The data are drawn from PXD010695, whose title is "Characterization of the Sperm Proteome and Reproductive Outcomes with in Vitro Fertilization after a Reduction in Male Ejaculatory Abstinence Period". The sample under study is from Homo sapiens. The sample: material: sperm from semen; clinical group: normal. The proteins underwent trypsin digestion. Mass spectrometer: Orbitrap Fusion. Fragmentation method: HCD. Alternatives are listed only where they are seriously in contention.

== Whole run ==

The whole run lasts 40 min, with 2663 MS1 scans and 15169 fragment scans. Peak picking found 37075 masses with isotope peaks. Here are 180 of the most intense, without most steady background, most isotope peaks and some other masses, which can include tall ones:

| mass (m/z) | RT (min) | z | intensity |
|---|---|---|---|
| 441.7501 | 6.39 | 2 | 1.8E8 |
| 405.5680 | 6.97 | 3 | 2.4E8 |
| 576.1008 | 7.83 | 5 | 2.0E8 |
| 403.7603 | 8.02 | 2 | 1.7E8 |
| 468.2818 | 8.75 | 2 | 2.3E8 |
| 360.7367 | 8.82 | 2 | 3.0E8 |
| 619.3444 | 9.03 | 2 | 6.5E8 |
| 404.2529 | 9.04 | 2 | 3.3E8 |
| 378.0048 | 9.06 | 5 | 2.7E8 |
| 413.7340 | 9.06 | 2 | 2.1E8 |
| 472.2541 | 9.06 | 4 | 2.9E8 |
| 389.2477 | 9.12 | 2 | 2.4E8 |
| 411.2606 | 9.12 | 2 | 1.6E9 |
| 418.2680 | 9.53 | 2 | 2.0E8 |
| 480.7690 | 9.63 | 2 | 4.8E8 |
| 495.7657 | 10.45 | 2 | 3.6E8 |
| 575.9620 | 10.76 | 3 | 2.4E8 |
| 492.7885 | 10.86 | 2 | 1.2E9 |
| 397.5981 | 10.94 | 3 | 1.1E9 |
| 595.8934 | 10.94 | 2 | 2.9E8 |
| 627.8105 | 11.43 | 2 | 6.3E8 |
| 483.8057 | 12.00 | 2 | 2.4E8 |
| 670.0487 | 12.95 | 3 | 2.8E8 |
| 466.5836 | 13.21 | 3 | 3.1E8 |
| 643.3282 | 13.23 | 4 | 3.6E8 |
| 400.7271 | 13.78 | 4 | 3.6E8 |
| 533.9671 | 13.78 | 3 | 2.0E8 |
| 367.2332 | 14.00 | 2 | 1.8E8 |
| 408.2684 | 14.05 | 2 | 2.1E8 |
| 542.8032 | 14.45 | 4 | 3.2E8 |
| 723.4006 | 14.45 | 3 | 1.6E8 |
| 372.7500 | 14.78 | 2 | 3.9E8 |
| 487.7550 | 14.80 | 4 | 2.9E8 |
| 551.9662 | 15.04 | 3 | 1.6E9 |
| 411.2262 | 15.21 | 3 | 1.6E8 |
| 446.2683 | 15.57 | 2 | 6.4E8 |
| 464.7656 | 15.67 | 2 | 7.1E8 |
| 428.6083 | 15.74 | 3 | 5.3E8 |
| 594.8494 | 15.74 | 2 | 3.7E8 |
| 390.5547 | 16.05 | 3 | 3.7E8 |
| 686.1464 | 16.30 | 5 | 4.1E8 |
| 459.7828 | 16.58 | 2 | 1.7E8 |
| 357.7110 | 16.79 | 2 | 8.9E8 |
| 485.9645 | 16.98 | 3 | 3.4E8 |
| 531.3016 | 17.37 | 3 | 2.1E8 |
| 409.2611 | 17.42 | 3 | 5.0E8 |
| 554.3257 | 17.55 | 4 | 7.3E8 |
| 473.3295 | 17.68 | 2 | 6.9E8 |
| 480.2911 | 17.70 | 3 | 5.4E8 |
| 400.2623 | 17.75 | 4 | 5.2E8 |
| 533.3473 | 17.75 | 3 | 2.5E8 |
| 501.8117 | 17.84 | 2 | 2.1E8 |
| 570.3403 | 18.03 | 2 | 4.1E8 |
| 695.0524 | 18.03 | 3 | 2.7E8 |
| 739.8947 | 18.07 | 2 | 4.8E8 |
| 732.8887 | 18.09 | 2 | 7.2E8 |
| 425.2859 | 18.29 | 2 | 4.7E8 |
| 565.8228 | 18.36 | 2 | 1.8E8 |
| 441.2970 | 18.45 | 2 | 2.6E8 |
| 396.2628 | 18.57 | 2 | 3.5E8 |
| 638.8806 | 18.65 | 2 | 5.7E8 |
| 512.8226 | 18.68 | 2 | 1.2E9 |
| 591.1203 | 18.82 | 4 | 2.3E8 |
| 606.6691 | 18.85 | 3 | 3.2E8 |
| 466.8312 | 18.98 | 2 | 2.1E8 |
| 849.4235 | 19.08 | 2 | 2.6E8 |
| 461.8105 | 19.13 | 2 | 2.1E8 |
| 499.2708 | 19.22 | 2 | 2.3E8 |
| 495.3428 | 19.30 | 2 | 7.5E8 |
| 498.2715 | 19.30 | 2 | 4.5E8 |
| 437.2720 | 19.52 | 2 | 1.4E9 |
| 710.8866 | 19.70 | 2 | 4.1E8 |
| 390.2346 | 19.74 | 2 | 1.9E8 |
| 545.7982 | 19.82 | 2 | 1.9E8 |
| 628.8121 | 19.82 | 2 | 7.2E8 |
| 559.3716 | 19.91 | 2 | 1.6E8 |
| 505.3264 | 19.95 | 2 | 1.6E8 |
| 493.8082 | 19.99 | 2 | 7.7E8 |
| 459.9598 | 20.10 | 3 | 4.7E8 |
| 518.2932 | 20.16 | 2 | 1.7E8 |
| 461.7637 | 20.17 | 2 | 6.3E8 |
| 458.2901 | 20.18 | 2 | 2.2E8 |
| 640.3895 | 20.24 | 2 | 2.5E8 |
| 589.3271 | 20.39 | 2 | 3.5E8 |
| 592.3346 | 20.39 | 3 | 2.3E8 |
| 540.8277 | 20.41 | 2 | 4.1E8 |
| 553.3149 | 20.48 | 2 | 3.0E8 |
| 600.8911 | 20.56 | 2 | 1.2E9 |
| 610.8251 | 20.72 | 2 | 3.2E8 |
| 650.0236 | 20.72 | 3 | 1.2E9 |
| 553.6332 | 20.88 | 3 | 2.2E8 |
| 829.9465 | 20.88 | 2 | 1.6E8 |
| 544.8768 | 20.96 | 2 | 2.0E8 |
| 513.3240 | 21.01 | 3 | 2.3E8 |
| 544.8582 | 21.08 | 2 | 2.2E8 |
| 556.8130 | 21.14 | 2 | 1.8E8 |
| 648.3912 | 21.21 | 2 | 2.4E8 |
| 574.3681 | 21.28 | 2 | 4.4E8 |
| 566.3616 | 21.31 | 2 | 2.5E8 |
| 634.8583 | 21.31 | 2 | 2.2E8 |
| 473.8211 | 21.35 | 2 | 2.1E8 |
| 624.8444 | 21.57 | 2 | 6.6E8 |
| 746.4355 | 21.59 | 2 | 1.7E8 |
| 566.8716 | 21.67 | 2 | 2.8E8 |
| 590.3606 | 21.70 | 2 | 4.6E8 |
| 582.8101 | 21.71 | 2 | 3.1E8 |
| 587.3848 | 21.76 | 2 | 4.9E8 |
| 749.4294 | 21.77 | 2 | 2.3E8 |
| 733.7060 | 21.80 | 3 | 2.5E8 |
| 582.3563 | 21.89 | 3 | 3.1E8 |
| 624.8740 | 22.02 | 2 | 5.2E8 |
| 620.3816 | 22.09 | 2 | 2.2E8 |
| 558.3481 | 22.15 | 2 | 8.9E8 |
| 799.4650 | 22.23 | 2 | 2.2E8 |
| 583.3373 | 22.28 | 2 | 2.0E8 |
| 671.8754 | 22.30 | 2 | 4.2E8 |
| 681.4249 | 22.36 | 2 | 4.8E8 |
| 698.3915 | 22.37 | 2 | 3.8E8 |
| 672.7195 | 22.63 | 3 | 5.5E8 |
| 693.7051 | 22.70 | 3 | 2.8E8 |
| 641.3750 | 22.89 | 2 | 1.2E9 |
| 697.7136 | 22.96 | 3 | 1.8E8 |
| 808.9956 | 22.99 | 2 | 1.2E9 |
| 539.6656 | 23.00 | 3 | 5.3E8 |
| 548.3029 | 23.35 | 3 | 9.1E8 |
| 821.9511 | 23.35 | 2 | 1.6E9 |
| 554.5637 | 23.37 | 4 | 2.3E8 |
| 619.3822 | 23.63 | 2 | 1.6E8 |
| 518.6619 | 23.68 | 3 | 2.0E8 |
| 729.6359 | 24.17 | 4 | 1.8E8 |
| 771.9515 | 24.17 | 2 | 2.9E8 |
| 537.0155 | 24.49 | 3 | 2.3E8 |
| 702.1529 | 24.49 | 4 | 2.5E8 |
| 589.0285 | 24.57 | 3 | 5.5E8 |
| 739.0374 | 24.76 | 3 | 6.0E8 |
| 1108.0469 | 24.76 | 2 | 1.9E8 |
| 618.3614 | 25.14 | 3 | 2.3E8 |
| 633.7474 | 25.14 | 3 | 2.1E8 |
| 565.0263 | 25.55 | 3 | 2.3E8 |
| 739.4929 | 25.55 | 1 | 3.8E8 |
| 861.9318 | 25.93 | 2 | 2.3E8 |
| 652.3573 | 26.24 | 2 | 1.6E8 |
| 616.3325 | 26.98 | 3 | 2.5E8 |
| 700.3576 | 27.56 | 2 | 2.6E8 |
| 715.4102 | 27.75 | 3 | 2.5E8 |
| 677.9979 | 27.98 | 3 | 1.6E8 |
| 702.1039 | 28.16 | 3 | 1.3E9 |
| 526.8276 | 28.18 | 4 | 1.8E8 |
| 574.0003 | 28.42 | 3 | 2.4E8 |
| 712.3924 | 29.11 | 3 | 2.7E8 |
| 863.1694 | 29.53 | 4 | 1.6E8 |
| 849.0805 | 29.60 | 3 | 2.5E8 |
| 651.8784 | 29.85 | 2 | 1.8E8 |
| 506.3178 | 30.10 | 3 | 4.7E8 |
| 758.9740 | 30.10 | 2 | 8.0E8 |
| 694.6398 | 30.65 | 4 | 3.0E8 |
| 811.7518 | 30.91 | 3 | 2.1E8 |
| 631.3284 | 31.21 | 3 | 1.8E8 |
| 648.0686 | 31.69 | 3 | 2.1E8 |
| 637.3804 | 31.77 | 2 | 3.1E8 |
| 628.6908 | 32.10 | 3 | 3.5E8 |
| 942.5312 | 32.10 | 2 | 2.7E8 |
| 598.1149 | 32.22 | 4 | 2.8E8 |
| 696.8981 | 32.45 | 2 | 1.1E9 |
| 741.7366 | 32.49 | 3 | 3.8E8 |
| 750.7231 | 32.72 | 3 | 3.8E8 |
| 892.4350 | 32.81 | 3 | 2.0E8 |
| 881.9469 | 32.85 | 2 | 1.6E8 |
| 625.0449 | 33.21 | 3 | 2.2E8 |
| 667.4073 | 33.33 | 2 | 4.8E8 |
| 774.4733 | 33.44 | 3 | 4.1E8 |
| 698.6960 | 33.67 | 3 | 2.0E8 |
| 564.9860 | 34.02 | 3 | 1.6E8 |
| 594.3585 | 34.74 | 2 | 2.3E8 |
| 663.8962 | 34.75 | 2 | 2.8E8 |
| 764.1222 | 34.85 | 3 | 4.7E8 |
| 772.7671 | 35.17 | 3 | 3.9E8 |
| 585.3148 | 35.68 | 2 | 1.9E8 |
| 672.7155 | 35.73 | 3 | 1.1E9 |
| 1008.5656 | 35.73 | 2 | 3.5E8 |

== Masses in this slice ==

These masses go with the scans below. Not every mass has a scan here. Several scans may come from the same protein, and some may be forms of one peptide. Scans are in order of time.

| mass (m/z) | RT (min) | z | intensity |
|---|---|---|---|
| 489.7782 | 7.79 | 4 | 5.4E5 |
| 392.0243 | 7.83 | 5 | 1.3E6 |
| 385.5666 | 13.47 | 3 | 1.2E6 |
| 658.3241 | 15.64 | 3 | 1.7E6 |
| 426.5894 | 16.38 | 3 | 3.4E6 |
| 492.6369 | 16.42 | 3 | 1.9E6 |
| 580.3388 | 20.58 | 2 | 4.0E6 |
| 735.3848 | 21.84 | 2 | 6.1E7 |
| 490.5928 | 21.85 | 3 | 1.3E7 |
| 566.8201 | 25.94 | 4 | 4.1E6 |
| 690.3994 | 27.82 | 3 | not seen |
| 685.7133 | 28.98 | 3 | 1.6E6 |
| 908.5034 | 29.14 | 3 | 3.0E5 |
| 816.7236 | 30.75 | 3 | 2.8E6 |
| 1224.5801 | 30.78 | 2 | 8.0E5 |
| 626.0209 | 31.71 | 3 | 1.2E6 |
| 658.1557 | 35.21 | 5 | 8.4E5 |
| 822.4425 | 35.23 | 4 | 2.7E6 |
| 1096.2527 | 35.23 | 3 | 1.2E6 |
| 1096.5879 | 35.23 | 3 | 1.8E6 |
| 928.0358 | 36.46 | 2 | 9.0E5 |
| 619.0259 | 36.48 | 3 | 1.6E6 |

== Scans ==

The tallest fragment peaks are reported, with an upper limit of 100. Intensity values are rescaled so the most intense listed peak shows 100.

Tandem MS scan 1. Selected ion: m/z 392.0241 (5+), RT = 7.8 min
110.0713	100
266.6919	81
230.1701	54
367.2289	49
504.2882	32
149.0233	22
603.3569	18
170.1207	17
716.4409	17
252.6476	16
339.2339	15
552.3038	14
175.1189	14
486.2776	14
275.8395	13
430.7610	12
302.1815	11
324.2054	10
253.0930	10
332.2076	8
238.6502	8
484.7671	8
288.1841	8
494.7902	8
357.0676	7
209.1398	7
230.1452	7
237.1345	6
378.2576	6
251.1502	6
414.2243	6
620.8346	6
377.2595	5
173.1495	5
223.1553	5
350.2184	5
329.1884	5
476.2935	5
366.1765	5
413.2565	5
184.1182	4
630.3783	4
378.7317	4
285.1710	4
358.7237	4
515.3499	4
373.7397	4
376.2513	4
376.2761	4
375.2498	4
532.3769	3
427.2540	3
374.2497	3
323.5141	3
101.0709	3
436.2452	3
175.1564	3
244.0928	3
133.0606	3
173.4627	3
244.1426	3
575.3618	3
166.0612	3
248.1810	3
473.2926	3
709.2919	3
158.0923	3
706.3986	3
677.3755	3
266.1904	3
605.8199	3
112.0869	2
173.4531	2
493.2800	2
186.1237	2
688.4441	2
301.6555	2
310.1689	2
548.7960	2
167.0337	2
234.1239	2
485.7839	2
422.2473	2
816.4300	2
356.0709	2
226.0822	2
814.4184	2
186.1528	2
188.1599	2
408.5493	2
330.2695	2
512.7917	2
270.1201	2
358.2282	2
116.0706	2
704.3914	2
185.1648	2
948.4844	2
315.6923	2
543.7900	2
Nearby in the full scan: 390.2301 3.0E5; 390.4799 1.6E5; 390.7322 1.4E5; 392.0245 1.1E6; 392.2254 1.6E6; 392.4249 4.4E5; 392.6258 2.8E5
Peaks accounted for: y1 +R (175.1189), y2 +K(+229.16) (532.3769), y2++ (266.6919), y3++ +D (324.2054), y4++ +V (373.7397), y5++ +N (430.7610), y6++ +Q (494.7902), y7++ +D (552.3038), y8++ +H (620.8346), y8+++ (414.2243), y9++ +L (677.3755), b1 +(+229.16)-H (367.2289), b1++ (184.1182), b2 +H (504.2882), b2++ (252.6476), b3 +V (603.3569), b3++ (302.1815), b4 +L (716.4409), b4++ (358.7237), b5++ +H (427.2540), b5+++ (285.1710), b6++ +D (484.7671), b6+++ (323.5141), b7++ +Q (548.7960), b8++ +N (605.8199), y1-NH3 (158.0923), y2-NH3 (515.3499), y3-NH3 (630.3783), y3-NH3++ (315.6923), y5-NH3++ (422.2473), y6-H2O++ (485.7839), y7-NH3++ (543.7900), b2-H2O (486.2776), a1 (339.2339), a2 (476.2935), a3 (575.3618), a4 (688.4441), internal HV-CO (209.1398), internal LH-CO (223.1553), internal HV (237.1345), internal DQ (244.0928), internal LH (251.1502), internal HD (253.0930), internal HVL (350.2184), internal LHD (366.1765), internal DK(+229.16) (473.2926), imm. Q (101.0709), imm. H (110.0713), imm. R-NH3 (112.0869), intact tag (230.1701)
Putative peptide: (+229.16)-HHVLHDQNVDK(+229.16)R 99%

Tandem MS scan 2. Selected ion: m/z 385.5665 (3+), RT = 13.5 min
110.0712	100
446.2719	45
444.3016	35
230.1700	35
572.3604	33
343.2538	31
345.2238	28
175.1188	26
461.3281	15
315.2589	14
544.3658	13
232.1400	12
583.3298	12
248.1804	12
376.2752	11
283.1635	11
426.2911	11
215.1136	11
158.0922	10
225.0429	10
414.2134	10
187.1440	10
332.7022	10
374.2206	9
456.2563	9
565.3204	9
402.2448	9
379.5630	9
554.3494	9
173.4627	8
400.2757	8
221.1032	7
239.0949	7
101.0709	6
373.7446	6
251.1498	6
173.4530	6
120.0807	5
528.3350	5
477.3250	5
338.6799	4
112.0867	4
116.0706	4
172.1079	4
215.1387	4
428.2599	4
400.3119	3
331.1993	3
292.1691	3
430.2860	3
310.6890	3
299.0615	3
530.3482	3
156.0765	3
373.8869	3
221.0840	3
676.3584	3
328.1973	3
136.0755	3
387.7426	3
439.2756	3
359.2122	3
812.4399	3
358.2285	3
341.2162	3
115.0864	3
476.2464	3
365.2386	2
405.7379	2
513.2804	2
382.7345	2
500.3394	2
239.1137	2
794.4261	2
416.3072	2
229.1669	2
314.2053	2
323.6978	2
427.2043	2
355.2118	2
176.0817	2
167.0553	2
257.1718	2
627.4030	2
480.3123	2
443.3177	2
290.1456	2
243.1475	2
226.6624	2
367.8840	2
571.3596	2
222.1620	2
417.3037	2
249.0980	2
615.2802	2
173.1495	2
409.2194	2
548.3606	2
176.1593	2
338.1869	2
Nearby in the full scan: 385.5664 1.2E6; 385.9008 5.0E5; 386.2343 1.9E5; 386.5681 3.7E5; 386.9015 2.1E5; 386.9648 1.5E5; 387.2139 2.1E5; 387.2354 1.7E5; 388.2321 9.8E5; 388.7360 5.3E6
Peaks accounted for: y1 +R (175.1188), y2 +G (232.1400), y3 +L (345.2238), y4 +T (446.2719), y5 +H (583.3298), y5++ (292.1691), y7 +TQ (812.4399), b1 +(+229.16)-I (343.2538), b2 +T (444.3016), b3 +Q (572.3604), b4++ +H (355.2118), b5++ +T (405.7379), y1-NH3 (158.0922), y2-NH3 (215.1136), y3-NH3 (328.1973), y4-H2O (428.2599), y5-H2O (565.3204), y5-H2O++ (283.1635), y7-H2O (794.4261), b2-H2O (426.2911), b3-H2O (554.3494), a1 (315.2589), a2 (416.3072), a3 (544.3658), precursor-H2O+++ (379.5630), internal TL-CO (187.1440), internal TL (215.1387), internal HT-H2O (221.1032), internal HT (239.1137), internal HTLG (409.2194), imm. Q (101.0709), imm. H (110.0712), imm. R-NH3 (112.0867), intact tag (230.1700)
Putative peptide: (+229.16)-ITQHTLGR 99%

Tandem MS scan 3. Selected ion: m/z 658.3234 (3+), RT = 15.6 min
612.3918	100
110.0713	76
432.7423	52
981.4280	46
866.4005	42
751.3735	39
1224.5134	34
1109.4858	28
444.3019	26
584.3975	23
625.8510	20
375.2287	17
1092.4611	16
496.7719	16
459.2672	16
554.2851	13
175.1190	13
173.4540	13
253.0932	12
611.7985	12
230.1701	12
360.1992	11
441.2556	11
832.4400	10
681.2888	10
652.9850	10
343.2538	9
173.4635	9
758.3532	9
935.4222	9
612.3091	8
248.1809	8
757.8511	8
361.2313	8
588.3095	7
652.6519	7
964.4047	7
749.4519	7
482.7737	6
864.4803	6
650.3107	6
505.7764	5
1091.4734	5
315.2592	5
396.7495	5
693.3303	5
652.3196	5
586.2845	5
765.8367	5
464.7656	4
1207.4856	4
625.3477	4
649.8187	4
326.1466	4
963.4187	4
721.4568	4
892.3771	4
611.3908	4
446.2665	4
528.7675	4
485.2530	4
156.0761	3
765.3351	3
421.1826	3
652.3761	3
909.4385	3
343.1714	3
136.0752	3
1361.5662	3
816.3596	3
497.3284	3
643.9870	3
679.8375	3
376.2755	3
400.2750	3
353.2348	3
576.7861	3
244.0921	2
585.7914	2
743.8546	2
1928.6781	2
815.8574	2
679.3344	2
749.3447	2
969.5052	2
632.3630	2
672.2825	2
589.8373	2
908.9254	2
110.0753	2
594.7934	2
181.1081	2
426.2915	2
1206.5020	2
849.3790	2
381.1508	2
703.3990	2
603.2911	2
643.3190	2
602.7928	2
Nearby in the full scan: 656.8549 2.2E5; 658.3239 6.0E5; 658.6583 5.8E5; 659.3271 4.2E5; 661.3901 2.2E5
Peaks accounted for: y1 +R (175.1190), y3 +GQ (360.1992), y4 +V (459.2672), y5 +E (588.3095), y6 +Y (751.3735), y7 +D (866.4005), y8 +N(+0.98) (981.4280), y9 +Q (1109.4858), y10 +D (1224.5134), y11 +H (1361.5662), y11++ (681.2888), y13++ +PA (765.3351), y14++ +T (815.8574), b1 +(+229.16)-I (343.2538), b2 +T (444.3019), b4 +PA (612.3918), b5 +H (749.4519), b5++ (375.2287), b6 +D (864.4803), b6++ (432.7423), b7++ +Q (496.7719), b8++ +N(+0.98) (554.2851), b9++ +D (611.7985), b10++ +Y (693.3303), b11++ +E (757.8511), y3-NH3 (343.1714), y4-H2O (441.2556), y7-NH3 (849.3790), y8-H2O (963.4187), y8-NH3 (964.4047), y9-H2O (1091.4734), y9-NH3 (1092.4611), y10-H2O (1206.5020), y10-NH3 (1207.4856), y11-H2O++ (672.2825), b2-H2O (426.2915), b9-H2O++ (602.7928), b9-NH3++ (603.2911), b11-NH3++ (749.3447), a1 (315.2592), a4 (584.3975), a5 (721.4568), precursor-H2O+++ (652.3196), precursor-NH3+++ (652.6519), internal DQ (244.0921), internal HD (253.0932), internal HDQ (381.1508), internal PAHD (421.1826), imm. H (110.0713), imm. Y (136.0752), intact tag (230.1701), precursor-NH3+++ 13C (652.9850), b11++ 13C (758.3532), y13++ 13C (765.8367), y14++ 13C (816.3596)
Putative peptide: (+229.16)-ITPAHDQN(+0.98)DYEVGQR 99%

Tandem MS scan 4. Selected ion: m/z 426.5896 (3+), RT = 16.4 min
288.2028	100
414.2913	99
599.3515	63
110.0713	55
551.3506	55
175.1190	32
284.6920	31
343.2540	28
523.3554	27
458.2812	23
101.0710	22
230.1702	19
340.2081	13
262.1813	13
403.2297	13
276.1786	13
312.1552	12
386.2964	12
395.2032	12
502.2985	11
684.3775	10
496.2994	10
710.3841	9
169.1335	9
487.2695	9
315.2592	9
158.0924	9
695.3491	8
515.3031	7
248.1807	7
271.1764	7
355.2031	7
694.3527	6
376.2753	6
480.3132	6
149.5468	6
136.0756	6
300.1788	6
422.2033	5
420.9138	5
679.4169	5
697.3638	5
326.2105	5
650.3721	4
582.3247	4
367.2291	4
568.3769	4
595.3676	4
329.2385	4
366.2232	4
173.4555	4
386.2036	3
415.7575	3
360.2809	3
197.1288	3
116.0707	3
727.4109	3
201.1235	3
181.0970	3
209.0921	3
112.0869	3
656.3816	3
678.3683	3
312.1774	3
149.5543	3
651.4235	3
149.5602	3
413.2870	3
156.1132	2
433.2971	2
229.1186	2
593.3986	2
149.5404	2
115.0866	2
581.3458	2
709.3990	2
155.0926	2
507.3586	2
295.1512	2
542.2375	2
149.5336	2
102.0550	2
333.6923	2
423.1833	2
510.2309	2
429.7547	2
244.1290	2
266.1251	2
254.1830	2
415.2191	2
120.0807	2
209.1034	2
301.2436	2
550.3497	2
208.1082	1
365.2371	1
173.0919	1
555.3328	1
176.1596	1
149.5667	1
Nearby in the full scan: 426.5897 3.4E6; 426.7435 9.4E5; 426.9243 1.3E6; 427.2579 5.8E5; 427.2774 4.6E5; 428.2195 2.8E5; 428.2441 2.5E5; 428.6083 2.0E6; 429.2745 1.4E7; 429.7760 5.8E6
Peaks accounted for: y1 +R (175.1190), y2 +L (288.2028), y3 +D (403.2297), y4 +V (502.2985), y5 +P (599.3515), y5++ (300.1788), y6 +Q (727.4109), b1 +(+229.16)-L (343.2540), b2 +A (414.2913), b3 +H (551.3506), b3++ (276.1786), b4++ +Q (340.2081), y1-NH3 (158.0924), y2-NH3 (271.1764), y3-NH3 (386.2036), y5-H2O (581.3458), y5-NH3 (582.3247), y6-H2O (709.3990), y6-NH3 (710.3841), y6-H2O++ (355.2031), b6-NH3++ (429.7547), b7-NH3++ (487.2695), a1 (315.2592), a2 (386.2964), a3 (523.3554), precursor-NH3+++ (420.9138), internal PV-CO (169.1335), internal PV (197.1288), internal DL-CO (201.1235), internal AH (209.1034), internal DL (229.1186), internal HQ (266.1251), internal PVD (312.1552), imm. Q (101.0710), imm. H (110.0713), imm. R-NH3 (112.0869), intact tag (230.1702)
Putative peptide: (+229.16)-LAHQPVDLR 99%

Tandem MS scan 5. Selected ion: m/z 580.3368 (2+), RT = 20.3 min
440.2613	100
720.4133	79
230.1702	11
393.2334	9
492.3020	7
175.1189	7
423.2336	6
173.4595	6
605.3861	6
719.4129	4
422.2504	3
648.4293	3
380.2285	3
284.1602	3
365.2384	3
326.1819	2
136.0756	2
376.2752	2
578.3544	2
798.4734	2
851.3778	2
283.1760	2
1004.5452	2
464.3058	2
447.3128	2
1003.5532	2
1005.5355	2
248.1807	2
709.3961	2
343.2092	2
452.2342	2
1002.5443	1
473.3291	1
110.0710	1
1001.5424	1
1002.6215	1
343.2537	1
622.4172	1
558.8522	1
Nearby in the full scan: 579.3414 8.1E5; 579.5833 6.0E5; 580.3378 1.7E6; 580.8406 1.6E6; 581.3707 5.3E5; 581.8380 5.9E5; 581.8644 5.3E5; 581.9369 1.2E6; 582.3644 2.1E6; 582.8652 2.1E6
Peaks accounted for: y1 +R (175.1189), y3 +PA (343.2092), y4 +P (440.2613), b1 +(+229.16)-Y (393.2334), b2 +V (492.3020), b3 +L (605.3861), b4 +D (720.4133), y3-NH3 (326.1819), y4-H2O (422.2504), y4-NH3 (423.2336), a1 (365.2384), a2 (464.3058), imm. Y (136.0756), intact tag (230.1702)
Putative peptide: (+229.16)-YVLDPPAR 99%

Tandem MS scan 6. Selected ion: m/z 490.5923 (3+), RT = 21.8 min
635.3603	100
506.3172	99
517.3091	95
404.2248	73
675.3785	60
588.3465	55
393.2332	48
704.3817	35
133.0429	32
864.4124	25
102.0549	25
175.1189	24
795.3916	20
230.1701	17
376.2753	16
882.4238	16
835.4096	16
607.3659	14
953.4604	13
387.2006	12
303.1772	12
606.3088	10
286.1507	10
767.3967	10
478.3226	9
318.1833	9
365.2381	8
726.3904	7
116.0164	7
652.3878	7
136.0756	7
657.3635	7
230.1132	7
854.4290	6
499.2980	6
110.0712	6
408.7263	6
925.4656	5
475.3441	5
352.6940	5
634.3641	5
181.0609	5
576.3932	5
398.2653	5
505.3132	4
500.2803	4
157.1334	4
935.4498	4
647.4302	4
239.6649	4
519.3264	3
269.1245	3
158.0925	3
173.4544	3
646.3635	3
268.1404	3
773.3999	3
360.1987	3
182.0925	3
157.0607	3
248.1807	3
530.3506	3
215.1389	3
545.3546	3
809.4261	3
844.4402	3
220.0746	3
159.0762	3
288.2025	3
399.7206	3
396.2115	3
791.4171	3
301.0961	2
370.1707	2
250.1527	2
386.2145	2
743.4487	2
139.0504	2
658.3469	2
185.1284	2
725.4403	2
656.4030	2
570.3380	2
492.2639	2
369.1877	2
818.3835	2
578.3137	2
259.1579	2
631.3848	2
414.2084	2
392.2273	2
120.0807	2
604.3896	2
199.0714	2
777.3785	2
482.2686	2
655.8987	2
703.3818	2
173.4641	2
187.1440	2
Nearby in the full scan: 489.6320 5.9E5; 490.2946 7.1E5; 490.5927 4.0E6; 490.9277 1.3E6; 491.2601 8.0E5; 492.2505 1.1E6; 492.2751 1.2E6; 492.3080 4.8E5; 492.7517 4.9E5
Peaks accounted for: y1 +R (175.1189), y2 +Q (303.1772), y3 +T (404.2248), y4 +L (517.3091), y4++ (259.1579), y5 +A (588.3465), y6 +S (675.3785), y7 +C(+57.02) (835.4096), b1 +(+229.16)-Y (393.2332), b2 +L (506.3172), b3 +E (635.3603), b4 +C(+57.02) (795.3916), b5 +S (882.4238), b6 +A (953.4604), y1-NH3 (158.0925), y2-NH3 (286.1507), y3-H2O (386.2145), y3-NH3 (387.2006), y4-H2O (499.2980), y4-NH3 (500.2803), y4-H2O++ (250.1527), y5-H2O (570.3380), y6-H2O (657.3635), y6-NH3 (658.3469), y7-NH3 (818.3835), b4-H2O (777.3785), b5-H2O (864.4124), b6-H2O (935.4498), a1 (365.2381), a2 (478.3226), a3 (607.3659), a4 (767.3967), a5 (854.4290), a6 (925.4656), internal AL-CO (157.1334), internal SA (159.0762), internal AL (185.1284), internal LT-CO (187.1440), internal LT (215.1389), internal TQ (230.1132), imm. E (102.0549), imm. C(cam) (133.0429), imm. Y (136.0756), intact tag (230.1701)
Putative peptide: (+229.16)-YLEC(+57.02)SALTQR 99%

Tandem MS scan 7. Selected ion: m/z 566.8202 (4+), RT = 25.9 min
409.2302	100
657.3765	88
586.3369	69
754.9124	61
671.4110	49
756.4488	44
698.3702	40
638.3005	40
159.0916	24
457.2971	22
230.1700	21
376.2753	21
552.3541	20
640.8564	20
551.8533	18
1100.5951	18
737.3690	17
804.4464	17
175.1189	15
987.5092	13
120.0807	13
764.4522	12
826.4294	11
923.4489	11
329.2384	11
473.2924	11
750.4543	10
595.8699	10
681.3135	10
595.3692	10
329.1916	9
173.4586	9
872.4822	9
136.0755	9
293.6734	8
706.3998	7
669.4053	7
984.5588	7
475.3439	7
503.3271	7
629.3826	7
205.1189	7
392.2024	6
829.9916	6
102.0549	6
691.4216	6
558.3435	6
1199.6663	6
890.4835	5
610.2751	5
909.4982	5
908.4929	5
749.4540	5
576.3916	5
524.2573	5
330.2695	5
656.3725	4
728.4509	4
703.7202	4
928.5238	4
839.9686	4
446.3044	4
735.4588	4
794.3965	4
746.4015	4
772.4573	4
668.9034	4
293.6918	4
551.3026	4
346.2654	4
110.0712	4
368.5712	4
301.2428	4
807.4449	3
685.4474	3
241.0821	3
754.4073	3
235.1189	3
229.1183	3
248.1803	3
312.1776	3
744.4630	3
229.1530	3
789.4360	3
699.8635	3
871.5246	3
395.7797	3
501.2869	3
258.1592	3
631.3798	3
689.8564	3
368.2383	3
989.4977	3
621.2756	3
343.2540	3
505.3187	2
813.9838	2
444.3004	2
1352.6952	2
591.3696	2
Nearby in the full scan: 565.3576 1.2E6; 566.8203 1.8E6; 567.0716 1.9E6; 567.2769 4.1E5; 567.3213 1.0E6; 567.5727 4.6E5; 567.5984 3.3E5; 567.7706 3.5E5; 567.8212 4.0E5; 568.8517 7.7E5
Peaks accounted for: y1 +R (175.1189), y2 +H (312.1776), y3 +P (409.2302), y3++ (205.1189), y4 +D (524.2573), y5 +N (638.3005), y6 +V (737.3690), y7 +W (923.4489), y8++ +K(+229.16) (640.8564), y9++ +D (698.3702), y10++ +L (754.9124), y11++ +V (804.4464), y12++ +A (839.9686), b1 +(+229.16)-V (329.2384), b2 +Q (457.2971), b3 +E (586.3369), b4 +A (657.3765), b5 +V (756.4488), b7 +LD (984.5588), b8++ +K(+229.16) (671.4110), b9++ +W (764.4522), b10++ +V (813.9838), b12++ +ND (928.5238), y3-NH3 (392.2024), y5-NH3 (621.2756), y9-NH3++ (689.8564), y10-NH3++ (746.4015), a1 (301.2428), a3 (558.3435), a4 (629.3826), a5 (728.4509), internal LD (229.1183), internal PH (235.1189), internal DK(+229.16) (473.2924), internal VLDK(+229.16) (685.4474), internal LDK(+229.16)W (772.4573), imm. E (102.0549), imm. H (110.0712), imm. W (159.0916), intact tag (230.1700)
Putative peptide: (+229.16)-VQEAVLDK(+229.16)WVNDPHR 99%

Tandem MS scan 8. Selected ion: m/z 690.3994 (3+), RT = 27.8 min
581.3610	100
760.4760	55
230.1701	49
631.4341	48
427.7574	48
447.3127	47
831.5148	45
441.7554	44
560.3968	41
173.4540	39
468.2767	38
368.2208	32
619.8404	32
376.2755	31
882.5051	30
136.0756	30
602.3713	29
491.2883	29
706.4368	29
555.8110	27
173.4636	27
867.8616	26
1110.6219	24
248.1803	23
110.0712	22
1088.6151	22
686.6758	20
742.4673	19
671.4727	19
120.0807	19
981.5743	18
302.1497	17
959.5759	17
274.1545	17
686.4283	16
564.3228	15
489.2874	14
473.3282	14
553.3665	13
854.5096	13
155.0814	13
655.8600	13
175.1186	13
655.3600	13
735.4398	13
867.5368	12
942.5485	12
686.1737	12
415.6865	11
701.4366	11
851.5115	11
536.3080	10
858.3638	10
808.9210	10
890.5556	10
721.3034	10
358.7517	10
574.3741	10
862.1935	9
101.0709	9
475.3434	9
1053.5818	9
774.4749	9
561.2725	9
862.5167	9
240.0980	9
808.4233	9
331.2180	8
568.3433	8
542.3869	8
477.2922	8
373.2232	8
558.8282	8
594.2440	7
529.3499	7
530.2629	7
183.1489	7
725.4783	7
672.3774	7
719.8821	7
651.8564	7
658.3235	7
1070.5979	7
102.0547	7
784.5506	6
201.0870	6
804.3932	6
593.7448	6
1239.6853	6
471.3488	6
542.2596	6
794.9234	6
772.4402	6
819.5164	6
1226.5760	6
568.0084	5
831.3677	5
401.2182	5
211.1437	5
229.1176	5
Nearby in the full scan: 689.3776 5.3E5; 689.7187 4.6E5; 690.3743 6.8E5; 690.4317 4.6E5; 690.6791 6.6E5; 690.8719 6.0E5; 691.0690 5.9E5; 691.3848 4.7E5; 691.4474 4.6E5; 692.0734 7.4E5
Peaks accounted for: y2 +K(+229.16)A (447.3127), y3 +L (560.3968), y4 +A (631.4341), y5 +E (760.4760), y6 +A (831.5148), y7 +Q (959.5759), y8 +E (1088.6151), b1 +(+229.16)-T (331.2180), b2 +H (468.2767), b3 +L (581.3610), b5 +PG (735.4398), b5++ (368.2208), b6 +F (882.5051), b6++ (441.7554), b7 +V (981.5743), b7++ (491.2883), b8 +E (1110.6219), b8++ (555.8110), b9++ +Q (619.8404), b10++ +A (655.3600), b11++ +E (719.8821), y3-H2O (542.3869), y5-H2O (742.4673), y7-NH3 (942.5485), y8-H2O (1070.5979), a3 (553.3665), a6 (854.5096), internal PG (155.0814), internal LP-CO (183.1489), internal AE (201.0870), internal LP (211.1437), internal VE (229.1176), internal PGF (302.1497), internal PGFV (401.2182), internal LK(+229.16) (471.3488), internal PGFVE (530.2629), internal PGFVEQ (658.3235), imm. Q (101.0709), imm. E (102.0547), imm. H (110.0712), imm. F (120.0807), intact tag (230.1701), b10++ 13C (655.8600)
Putative peptide: (+229.16)-THLPGFVEQAEALK(+229.16)A 99%

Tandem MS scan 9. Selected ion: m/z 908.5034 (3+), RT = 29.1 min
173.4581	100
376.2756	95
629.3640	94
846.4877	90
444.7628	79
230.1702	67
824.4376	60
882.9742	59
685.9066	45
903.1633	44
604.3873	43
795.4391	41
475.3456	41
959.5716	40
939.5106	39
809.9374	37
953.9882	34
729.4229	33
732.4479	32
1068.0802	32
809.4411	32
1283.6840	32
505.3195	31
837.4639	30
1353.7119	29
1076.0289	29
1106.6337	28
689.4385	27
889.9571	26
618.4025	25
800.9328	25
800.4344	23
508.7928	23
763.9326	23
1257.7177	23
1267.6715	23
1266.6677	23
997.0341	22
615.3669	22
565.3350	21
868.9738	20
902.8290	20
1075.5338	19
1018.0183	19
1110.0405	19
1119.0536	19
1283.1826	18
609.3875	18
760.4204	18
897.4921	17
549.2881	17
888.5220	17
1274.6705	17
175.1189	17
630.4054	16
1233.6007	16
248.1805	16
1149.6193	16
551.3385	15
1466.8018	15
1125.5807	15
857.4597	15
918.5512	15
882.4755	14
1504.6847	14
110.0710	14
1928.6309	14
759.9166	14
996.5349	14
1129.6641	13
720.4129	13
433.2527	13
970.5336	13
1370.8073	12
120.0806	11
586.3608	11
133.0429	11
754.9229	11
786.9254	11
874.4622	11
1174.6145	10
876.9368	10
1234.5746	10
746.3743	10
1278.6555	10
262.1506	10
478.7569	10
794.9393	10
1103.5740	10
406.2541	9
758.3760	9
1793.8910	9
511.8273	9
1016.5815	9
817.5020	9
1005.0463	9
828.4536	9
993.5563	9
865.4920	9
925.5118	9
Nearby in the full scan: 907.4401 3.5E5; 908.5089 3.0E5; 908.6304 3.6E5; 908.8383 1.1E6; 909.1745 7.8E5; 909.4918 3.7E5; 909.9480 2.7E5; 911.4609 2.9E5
Peaks accounted for: y1 +K(+229.16) (376.2756), y2 +V (475.3456), y3 +E (604.3873), y4 +Q (732.4479), y5 +N (846.4877), y6 +I (959.5716), y7 +F (1106.6337), y8 +C(+57.02) (1266.6677), y9 +S (1353.7119), y10 +L (1466.8018), b4 (888.5220), b4++ (444.7628), b5 +Q (1016.5815), b5++ (508.7928), b6 +L (1129.6641), b6++ (565.3350), b7 +Q (1257.7177), b7++ (629.3640), b8 +L (1370.8073), b8++ (685.9066), b9++ +S (729.4229), b10++ +C(+57.02) (809.4411), b11++ +F (882.9742), b12++ +I (939.5106), b13++ +N (996.5349), b16++ +QEV (1174.6145), b9-H2O++ (720.4129), b10-H2O++ (800.4344), b10-NH3++ (800.9328), b11-NH3++ (874.4622), precursor-NH3+++ (902.8290), imm. F (120.0806), imm. C(cam) (133.0429), intact tag (230.1702), b10++ 13C (809.9374), precursor-NH3+++ 13C (903.1633), b13++ 13C (997.0341), y8 13C (1267.6715)
Putative peptide: (+229.16)-GK(+229.16)EN(+0.98)QLQLSC(+57.02)FINQEVK(+229.16) 98%

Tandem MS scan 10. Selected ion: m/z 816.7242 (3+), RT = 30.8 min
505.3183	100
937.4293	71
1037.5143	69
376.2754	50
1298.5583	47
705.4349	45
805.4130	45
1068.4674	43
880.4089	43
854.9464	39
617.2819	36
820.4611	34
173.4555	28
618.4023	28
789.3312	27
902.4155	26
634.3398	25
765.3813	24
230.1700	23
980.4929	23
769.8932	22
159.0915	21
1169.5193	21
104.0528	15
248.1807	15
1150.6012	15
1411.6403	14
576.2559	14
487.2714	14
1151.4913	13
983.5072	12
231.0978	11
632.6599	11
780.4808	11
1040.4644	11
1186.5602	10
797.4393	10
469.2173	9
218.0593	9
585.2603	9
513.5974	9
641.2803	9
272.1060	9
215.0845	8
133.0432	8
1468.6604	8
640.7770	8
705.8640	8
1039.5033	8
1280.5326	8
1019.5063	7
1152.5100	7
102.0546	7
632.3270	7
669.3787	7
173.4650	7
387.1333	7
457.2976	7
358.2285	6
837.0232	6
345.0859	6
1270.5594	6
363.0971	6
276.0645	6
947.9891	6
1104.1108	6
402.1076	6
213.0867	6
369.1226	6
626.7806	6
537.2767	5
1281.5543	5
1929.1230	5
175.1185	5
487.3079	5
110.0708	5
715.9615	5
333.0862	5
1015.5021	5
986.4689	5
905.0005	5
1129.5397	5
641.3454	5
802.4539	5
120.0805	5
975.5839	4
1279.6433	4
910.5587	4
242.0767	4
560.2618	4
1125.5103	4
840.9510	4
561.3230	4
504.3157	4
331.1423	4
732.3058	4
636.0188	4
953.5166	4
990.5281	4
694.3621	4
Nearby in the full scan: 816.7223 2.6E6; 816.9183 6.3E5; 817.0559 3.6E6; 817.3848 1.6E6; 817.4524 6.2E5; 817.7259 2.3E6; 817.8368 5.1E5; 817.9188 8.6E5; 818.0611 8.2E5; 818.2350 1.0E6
Peaks accounted for: y1 +K(+229.16) (376.2754), y2 +E (505.3183), y3 +I (618.4023), y4 +S (705.4349), y5 +D (820.4611), y6 +C(+57.02) (980.4929), y7 +G (1037.5143), y8 +L (1150.6012), y9 +E (1279.6433), b1 +(+229.16)-Q (358.2285), b2 +E (487.2714), b3 +F (634.3398), b4 +M (765.3813), b5 +D (880.4089), b6 +G (937.4293), b7 +M (1068.4674), b8 +T (1169.5193), b9 +E (1298.5583), b10 +L (1411.6403), b11 +G (1468.6604), y2-H2O (487.3079), y5-H2O (802.4539), y7-H2O (1019.5063), a9 (1270.5594), internal TE-H2O (213.0867), internal GC(+57.02) (218.0593), internal TE (231.0978), internal C(+57.02)D (276.0645), internal LGC(+57.02) (331.1423), internal GC(+57.02)D (333.0862), internal C(+57.02)DS-H2O (345.0859), internal C(+57.02)DS (363.0971), imm. E (102.0546), imm. M (104.0528), imm. F (120.0805), imm. C(cam) (133.0432), intact tag (230.1700)
Putative peptide: (+229.16)-QEFMDGMTELGC(+57.02)DSIEK(+229.16) 99%

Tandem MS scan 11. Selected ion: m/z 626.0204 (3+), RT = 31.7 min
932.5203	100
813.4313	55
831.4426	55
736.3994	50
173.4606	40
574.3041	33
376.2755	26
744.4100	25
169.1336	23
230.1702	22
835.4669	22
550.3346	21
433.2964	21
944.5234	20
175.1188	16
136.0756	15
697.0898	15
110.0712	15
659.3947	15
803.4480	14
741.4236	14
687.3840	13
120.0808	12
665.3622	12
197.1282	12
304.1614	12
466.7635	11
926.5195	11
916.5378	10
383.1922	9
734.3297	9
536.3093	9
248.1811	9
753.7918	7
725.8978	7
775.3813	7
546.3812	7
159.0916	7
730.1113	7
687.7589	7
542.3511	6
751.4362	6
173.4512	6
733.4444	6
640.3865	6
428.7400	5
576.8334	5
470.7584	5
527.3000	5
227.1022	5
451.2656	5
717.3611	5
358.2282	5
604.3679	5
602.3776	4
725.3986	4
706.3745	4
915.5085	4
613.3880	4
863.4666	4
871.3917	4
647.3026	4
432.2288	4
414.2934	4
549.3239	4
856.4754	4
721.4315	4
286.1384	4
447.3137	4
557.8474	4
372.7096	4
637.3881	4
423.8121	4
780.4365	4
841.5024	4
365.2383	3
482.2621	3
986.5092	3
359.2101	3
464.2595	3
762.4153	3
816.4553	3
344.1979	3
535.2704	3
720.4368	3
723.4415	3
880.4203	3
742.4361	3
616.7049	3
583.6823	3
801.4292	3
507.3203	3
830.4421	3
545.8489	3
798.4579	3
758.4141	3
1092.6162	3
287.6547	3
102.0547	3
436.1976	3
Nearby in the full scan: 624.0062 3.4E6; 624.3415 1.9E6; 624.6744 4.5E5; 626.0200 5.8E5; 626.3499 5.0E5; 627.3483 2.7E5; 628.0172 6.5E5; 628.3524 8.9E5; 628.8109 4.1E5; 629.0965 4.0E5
Peaks accounted for: y1 +R (175.1188), y3 +LY (451.2656), y4 +V (550.3346), y5 +D (665.3622), y6 +A (736.3994), y7 +V (835.4669), y8 +P (932.5203), y8++ (466.7635), b1 +(+229.16)-Q (358.2282), b3 +TD (574.3041), b4 +L (687.3840), b5 +G (744.4100), b6 +S (831.4426), b7 +L (944.5234), b6-H2O (813.4313), b7-H2O (926.5195), a4 (659.3947), a6 (803.4480), internal PV-CO (169.1336), internal PV (197.1282), internal DLG (286.1384), internal PVAD (383.1922), internal PVADV (482.2621), imm. Y (136.0756), intact tag (230.1702)
Putative peptide: (+229.16)-QTDLGSLPVADVLYR 99%

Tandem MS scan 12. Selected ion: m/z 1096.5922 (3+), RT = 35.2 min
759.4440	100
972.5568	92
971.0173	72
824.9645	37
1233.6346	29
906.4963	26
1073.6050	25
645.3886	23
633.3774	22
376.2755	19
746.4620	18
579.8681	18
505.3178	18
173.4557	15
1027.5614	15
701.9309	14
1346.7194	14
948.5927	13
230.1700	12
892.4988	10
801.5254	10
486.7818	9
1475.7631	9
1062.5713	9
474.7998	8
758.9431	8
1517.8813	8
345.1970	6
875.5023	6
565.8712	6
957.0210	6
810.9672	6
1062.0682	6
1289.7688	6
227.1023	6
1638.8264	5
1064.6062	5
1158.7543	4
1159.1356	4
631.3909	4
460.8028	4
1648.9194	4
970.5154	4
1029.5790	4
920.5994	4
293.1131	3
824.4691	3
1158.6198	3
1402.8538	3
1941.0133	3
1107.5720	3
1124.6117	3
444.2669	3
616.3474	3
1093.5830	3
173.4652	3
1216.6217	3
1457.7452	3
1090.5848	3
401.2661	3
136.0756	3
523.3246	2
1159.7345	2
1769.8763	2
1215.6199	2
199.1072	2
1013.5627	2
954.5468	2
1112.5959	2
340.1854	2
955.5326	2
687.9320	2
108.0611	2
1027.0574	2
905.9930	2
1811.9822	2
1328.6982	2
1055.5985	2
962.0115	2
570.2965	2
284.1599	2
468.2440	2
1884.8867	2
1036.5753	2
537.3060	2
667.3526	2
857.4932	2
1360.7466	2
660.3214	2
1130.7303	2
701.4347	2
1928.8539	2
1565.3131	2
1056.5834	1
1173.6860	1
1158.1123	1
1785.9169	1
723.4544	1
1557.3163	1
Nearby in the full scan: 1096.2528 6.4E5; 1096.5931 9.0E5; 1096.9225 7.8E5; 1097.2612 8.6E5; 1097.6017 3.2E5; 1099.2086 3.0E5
Peaks accounted for: y1 +K(+229.16) (376.2755), y2 +E (505.3178), y3 +Q (633.3774), y4 +L (746.4620), y5 +E (875.5023), y6 +P (972.5568), y6++ (486.7818), y7 +T (1073.6050), y7++ (537.3060), y8 +C(+57.02) (1233.6346), y9 +L (1346.7194), y10 +E (1475.7631), y11 +Y (1638.8264), y12 +M (1769.8763), y13 +D (1884.8867), b1 +(+229.16)-D (345.1970), b2 +V (444.2669), b3 +K(+229.16) (801.5254), b3++ (401.2661), b4 +F (948.5927), b4++ (474.7998), b5++ +P (523.3246), b6++ +L (579.8681), b7 +M (1289.7688), b7++ (645.3886), b8 +L (1402.8538), b8++ (701.9309), b9 +D (1517.8813), b9++ (759.4440), b10 +M (1648.9194), b10++ (824.9645), b11 +Y (1811.9822), b11++ (906.4963), b12 +E (1941.0133), b12++ (971.0173), b13++ +L (1027.5614), b14++ +C(+57.02) (1107.5720), y3-NH3 (616.3474), y5-H2O (857.4932), y6-H2O (954.5468), y6-NH3 (955.5326), y7-H2O (1055.5985), y7-NH3 (1056.5834), y8-H2O (1215.6199), y9-H2O (1328.6982), y10-H2O (1457.7452), b12-H2O++ (962.0115), a4 (920.5994), precursor-NH3+++ (1090.5848), internal TP (199.1072), internal PE (227.1023), internal YE (293.1131), internal PEL (340.1854), internal PELQ (468.2440), internal PLMLD (570.2965), imm. Y (136.0756), intact tag (230.1700), y8-H2O 13C (1216.6217)
Putative peptide: (+229.16)-DVK(+229.16)FPLMLDMYELC(+57.02)TPELQEK(+229.16) with an M+1 precursor 99%

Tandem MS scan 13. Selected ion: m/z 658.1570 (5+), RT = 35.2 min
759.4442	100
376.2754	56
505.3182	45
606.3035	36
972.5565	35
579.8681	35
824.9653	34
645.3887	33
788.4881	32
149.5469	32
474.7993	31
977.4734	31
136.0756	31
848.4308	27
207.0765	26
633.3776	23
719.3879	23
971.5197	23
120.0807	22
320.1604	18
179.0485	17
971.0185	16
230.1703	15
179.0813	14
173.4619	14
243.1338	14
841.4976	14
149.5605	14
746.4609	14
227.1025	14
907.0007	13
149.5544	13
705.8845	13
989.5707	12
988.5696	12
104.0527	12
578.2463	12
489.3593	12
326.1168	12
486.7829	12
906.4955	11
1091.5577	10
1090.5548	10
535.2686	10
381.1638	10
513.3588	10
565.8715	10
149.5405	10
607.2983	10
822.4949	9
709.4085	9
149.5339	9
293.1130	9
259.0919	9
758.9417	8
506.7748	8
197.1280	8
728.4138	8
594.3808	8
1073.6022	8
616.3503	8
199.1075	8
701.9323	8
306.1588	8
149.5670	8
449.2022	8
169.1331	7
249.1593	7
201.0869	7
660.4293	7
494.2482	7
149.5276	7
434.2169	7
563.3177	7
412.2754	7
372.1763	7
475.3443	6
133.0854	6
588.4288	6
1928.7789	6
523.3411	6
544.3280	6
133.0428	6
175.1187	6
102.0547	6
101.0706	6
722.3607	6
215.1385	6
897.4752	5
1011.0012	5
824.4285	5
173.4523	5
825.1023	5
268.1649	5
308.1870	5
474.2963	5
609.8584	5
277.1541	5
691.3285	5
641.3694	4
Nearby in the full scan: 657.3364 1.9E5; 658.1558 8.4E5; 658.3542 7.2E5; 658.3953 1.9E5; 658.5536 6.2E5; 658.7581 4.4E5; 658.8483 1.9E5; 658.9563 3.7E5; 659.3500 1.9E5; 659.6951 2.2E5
Peaks accounted for: y1 +K(+229.16) (376.2754), y2 +E (505.3182), y3 +Q (633.3776), y4 +L (746.4609), y6 +PE (972.5565), y6++ (486.7829), y7 +T (1073.6022), b4++ (474.7993), b6++ +PL (579.8681), b7++ +M (645.3887), b8++ +L (701.9323), b9++ +D (759.4442), b10++ +M (824.9653), b11++ +Y (906.4955), b12++ +E (971.0185), y3-NH3 (616.3503), y3-H2O++ (308.1870), imm. Q (101.0706), imm. E (102.0547), imm. M (104.0527), imm. F (120.0807), imm. C(cam) (133.0428), imm. Y (136.0756), intact tag (230.1703), b11++ 13C (907.0007), b12++ 13C (971.5197)
Putative peptide: (+229.16)-DVK(+229.16)FPLMLDMYELC(+57.02)TPELQEK(+229.16) 99%

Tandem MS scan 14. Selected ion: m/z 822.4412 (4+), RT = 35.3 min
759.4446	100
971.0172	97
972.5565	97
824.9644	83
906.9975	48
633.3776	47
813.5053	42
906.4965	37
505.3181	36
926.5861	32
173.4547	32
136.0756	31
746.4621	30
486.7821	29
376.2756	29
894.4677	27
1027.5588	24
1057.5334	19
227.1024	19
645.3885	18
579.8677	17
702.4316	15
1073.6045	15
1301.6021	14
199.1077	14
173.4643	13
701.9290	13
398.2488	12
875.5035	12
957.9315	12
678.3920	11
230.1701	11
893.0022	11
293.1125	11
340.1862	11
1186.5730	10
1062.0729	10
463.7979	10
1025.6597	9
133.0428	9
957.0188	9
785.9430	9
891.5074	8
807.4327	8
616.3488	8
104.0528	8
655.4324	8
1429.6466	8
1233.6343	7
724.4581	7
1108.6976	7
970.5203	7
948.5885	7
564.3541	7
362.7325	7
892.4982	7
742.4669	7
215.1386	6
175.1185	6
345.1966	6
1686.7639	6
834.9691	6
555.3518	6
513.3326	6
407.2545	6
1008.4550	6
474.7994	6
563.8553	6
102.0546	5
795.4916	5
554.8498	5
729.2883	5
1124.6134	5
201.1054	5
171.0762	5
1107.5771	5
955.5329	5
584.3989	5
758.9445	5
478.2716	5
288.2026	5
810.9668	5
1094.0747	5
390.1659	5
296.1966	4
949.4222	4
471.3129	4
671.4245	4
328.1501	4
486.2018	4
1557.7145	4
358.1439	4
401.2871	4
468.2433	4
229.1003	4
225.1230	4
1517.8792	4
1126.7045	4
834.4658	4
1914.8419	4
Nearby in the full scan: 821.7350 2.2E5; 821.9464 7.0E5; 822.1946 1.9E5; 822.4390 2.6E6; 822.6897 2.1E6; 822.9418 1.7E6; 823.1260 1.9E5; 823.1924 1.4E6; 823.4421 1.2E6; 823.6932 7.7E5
Same neutral mass as scan 13, in a different charge state and at about the same time. The peaks in common include scan 13's b12++, y1, y2, y3, y4, y6, y6++ and y7.
Peaks accounted for: y1 +K(+229.16) (376.2756), y2 +E (505.3181), y3 +Q (633.3776), y4 +L (746.4621), y5 +E (875.5035), y6 +P (972.5565), y6++ (486.7821), y7 +T (1073.6045), y8 +C(+57.02) (1233.6343), b1 +(+229.16)-D (345.1966), b4 +VK(+229.16)F (948.5885), b4++ (474.7994), b6++ +PL (579.8677), b7++ +M (645.3885), b8++ +L (701.9290), b9 +D (1517.8792), b9++ (759.4446), b10++ +M (824.9644), b11++ +Y (906.4965), b12++ +E (971.0172), b13++ +L (1027.5588), b14++ +C(+57.02) (1107.5771), y3-NH3 (616.3488), y6-NH3 (955.5329), y6-NH3++ (478.2716), internal TP (199.1077), internal PE (227.1024), internal YE (293.1125), internal TPE (328.1501), internal PEL (340.1862), internal PELQ (468.2433), imm. E (102.0546), imm. M (104.0528), imm. C(cam) (133.0428), imm. Y (136.0756), intact tag (230.1701), b8++ 13C (702.4316), b11++ 13C (906.9975)
Putative peptide: (+229.16)-DVK(+229.16)FPLMLDMYELC(+57.02)TPELQEK(+229.16) 99%

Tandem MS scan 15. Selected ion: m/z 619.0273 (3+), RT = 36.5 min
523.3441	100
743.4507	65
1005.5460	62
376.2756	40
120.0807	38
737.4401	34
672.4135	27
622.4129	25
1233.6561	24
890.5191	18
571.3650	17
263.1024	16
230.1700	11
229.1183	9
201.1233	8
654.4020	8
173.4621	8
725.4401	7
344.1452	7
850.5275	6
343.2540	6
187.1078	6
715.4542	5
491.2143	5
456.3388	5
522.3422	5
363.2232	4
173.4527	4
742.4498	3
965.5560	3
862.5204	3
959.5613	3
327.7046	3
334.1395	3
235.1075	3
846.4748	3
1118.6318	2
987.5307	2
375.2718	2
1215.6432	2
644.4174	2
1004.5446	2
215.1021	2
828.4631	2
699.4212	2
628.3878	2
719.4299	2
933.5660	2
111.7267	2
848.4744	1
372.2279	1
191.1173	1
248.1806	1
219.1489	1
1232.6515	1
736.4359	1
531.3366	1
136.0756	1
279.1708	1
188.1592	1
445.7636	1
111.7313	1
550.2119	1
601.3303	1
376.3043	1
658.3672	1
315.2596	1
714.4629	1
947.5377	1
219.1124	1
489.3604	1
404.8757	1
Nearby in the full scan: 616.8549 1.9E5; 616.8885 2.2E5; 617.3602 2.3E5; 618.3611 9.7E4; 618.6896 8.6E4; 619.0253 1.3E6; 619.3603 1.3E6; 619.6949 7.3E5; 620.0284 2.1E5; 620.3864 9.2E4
Peaks accounted for: y1 +K(+229.16) (376.2756), y2 +F (523.3441), y3 +V (622.4129), y4 +D (737.4401), y5 +L (850.5275), y6 +D (965.5560), b1 +(+229.16)-L (343.2540), b2 +L (456.3388), b3 +D (571.3650), b4 +T (672.4135), b5 +A (743.4507), b6 +F (890.5191), b7 +D (1005.5460), b8 +L (1118.6318), b9 +D (1233.6561), y4-H2O (719.4299), y6-H2O (947.5377), b4-H2O (654.4020), b5-H2O (725.4401), b7-H2O (987.5307), b9-H2O (1215.6432), a1 (315.2596), a4 (644.4174), a5 (715.4542), a6 (862.5204), internal DV-CO (187.1078), internal AF-CO (191.1173), internal LD-CO (201.1233), internal DV (215.1021), internal AF (219.1124), internal LD (229.1183), internal FD-CO (235.1075), internal FD (263.1024), internal AFD (334.1395), internal DLD (344.1452), internal FDLD (491.2143), imm. F (120.0807), intact tag (230.1700)
Putative peptide: (+229.16)-LLDTAFDLDVFK(+229.16) 99%

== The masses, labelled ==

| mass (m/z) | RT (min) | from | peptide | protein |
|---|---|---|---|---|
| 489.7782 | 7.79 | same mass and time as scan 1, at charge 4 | (+229.16)-HHVLHDQNVDK(+229.16)R | OGDH |
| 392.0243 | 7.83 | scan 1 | (+229.16)-HHVLHDQNVDK(+229.16)R | OGDH |
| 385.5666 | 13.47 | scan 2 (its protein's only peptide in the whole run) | (+229.16)-ITQHTLGR | SPG11 (rests on one peptide) |
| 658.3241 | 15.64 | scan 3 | (+229.16)-ITPAHDQN(+0.98)DYEVGQR | VARS1 |
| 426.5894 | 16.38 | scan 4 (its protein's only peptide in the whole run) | (+229.16)-LAHQPVDLR | ATG2B (rests on one peptide) |
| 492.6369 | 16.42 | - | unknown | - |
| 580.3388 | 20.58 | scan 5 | (+229.16)-YVLDPPAR | VARS1 |
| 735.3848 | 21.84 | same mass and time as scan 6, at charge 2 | (+229.16)-YLEC(+57.02)SALTQR | RAC1 (or a close relative) |
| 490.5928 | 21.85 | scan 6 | (+229.16)-YLEC(+57.02)SALTQR | RAC1 (or a close relative) |
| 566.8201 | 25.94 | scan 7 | (+229.16)-VQEAVLDK(+229.16)WVNDPHR | GOLPH3 |
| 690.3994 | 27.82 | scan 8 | (+229.16)-THLPGFVEQAEALK(+229.16)A | PRDX5 |
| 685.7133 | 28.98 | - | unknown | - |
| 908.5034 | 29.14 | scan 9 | (+229.16)-GK(+229.16)EN(+0.98)QLQLSC(+57.02)FINQEVK(+229.16) | USP14 |
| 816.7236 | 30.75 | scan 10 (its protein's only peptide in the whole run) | (+229.16)-QEFMDGMTELGC(+57.02)DSIEK(+229.16) | DCUN1D1 (rests on one peptide) |
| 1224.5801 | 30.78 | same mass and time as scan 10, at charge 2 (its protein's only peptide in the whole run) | (+229.16)-QEFMDGMTELGC(+57.02)DSIEK(+229.16) | DCUN1D1 (rests on one peptide) |
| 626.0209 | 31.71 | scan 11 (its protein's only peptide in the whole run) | (+229.16)-QTDLGSLPVADVLYR | HECTD4 (rests on one peptide) |
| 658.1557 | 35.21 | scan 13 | (+229.16)-DVK(+229.16)FPLMLDMYELC(+57.02)TPELQEK(+229.16) | USP14 |
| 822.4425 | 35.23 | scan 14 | (+229.16)-DVK(+229.16)FPLMLDMYELC(+57.02)TPELQEK(+229.16) | USP14 |
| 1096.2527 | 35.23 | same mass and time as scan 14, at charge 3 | (+229.16)-DVK(+229.16)FPLMLDMYELC(+57.02)TPELQEK(+229.16) | USP14 |
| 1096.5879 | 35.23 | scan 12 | (+229.16)-DVK(+229.16)FPLMLDMYELC(+57.02)TPELQEK(+229.16) with an M+1 precursor | USP14 |
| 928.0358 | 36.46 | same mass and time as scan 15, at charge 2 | (+229.16)-LLDTAFDLDVFK(+229.16) | OGDH |
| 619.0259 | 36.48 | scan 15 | (+229.16)-LLDTAFDLDVFK(+229.16) | OGDH |

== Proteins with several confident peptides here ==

- Scans 1 and 15: 2 peptides of 2-oxoglutarate dehydrogenase complex component E1 (OGDH, Q02218). These scans cover residues 687-698 and 1009-1020 of its 1023 residues.
- Scans 3 and 5: 2 peptides of Valine--tRNA ligase (VARS1, P26640). These scans cover residues 174-181 and 592-606 of its 1264 residues.
- Scans 9, 12, 13 and 14: 2 peptides of Ubiquitin carboxyl-terminal hydrolase 14 (USP14, P54578). These scans cover residues 268-284 and 346-366 of its 494 residues.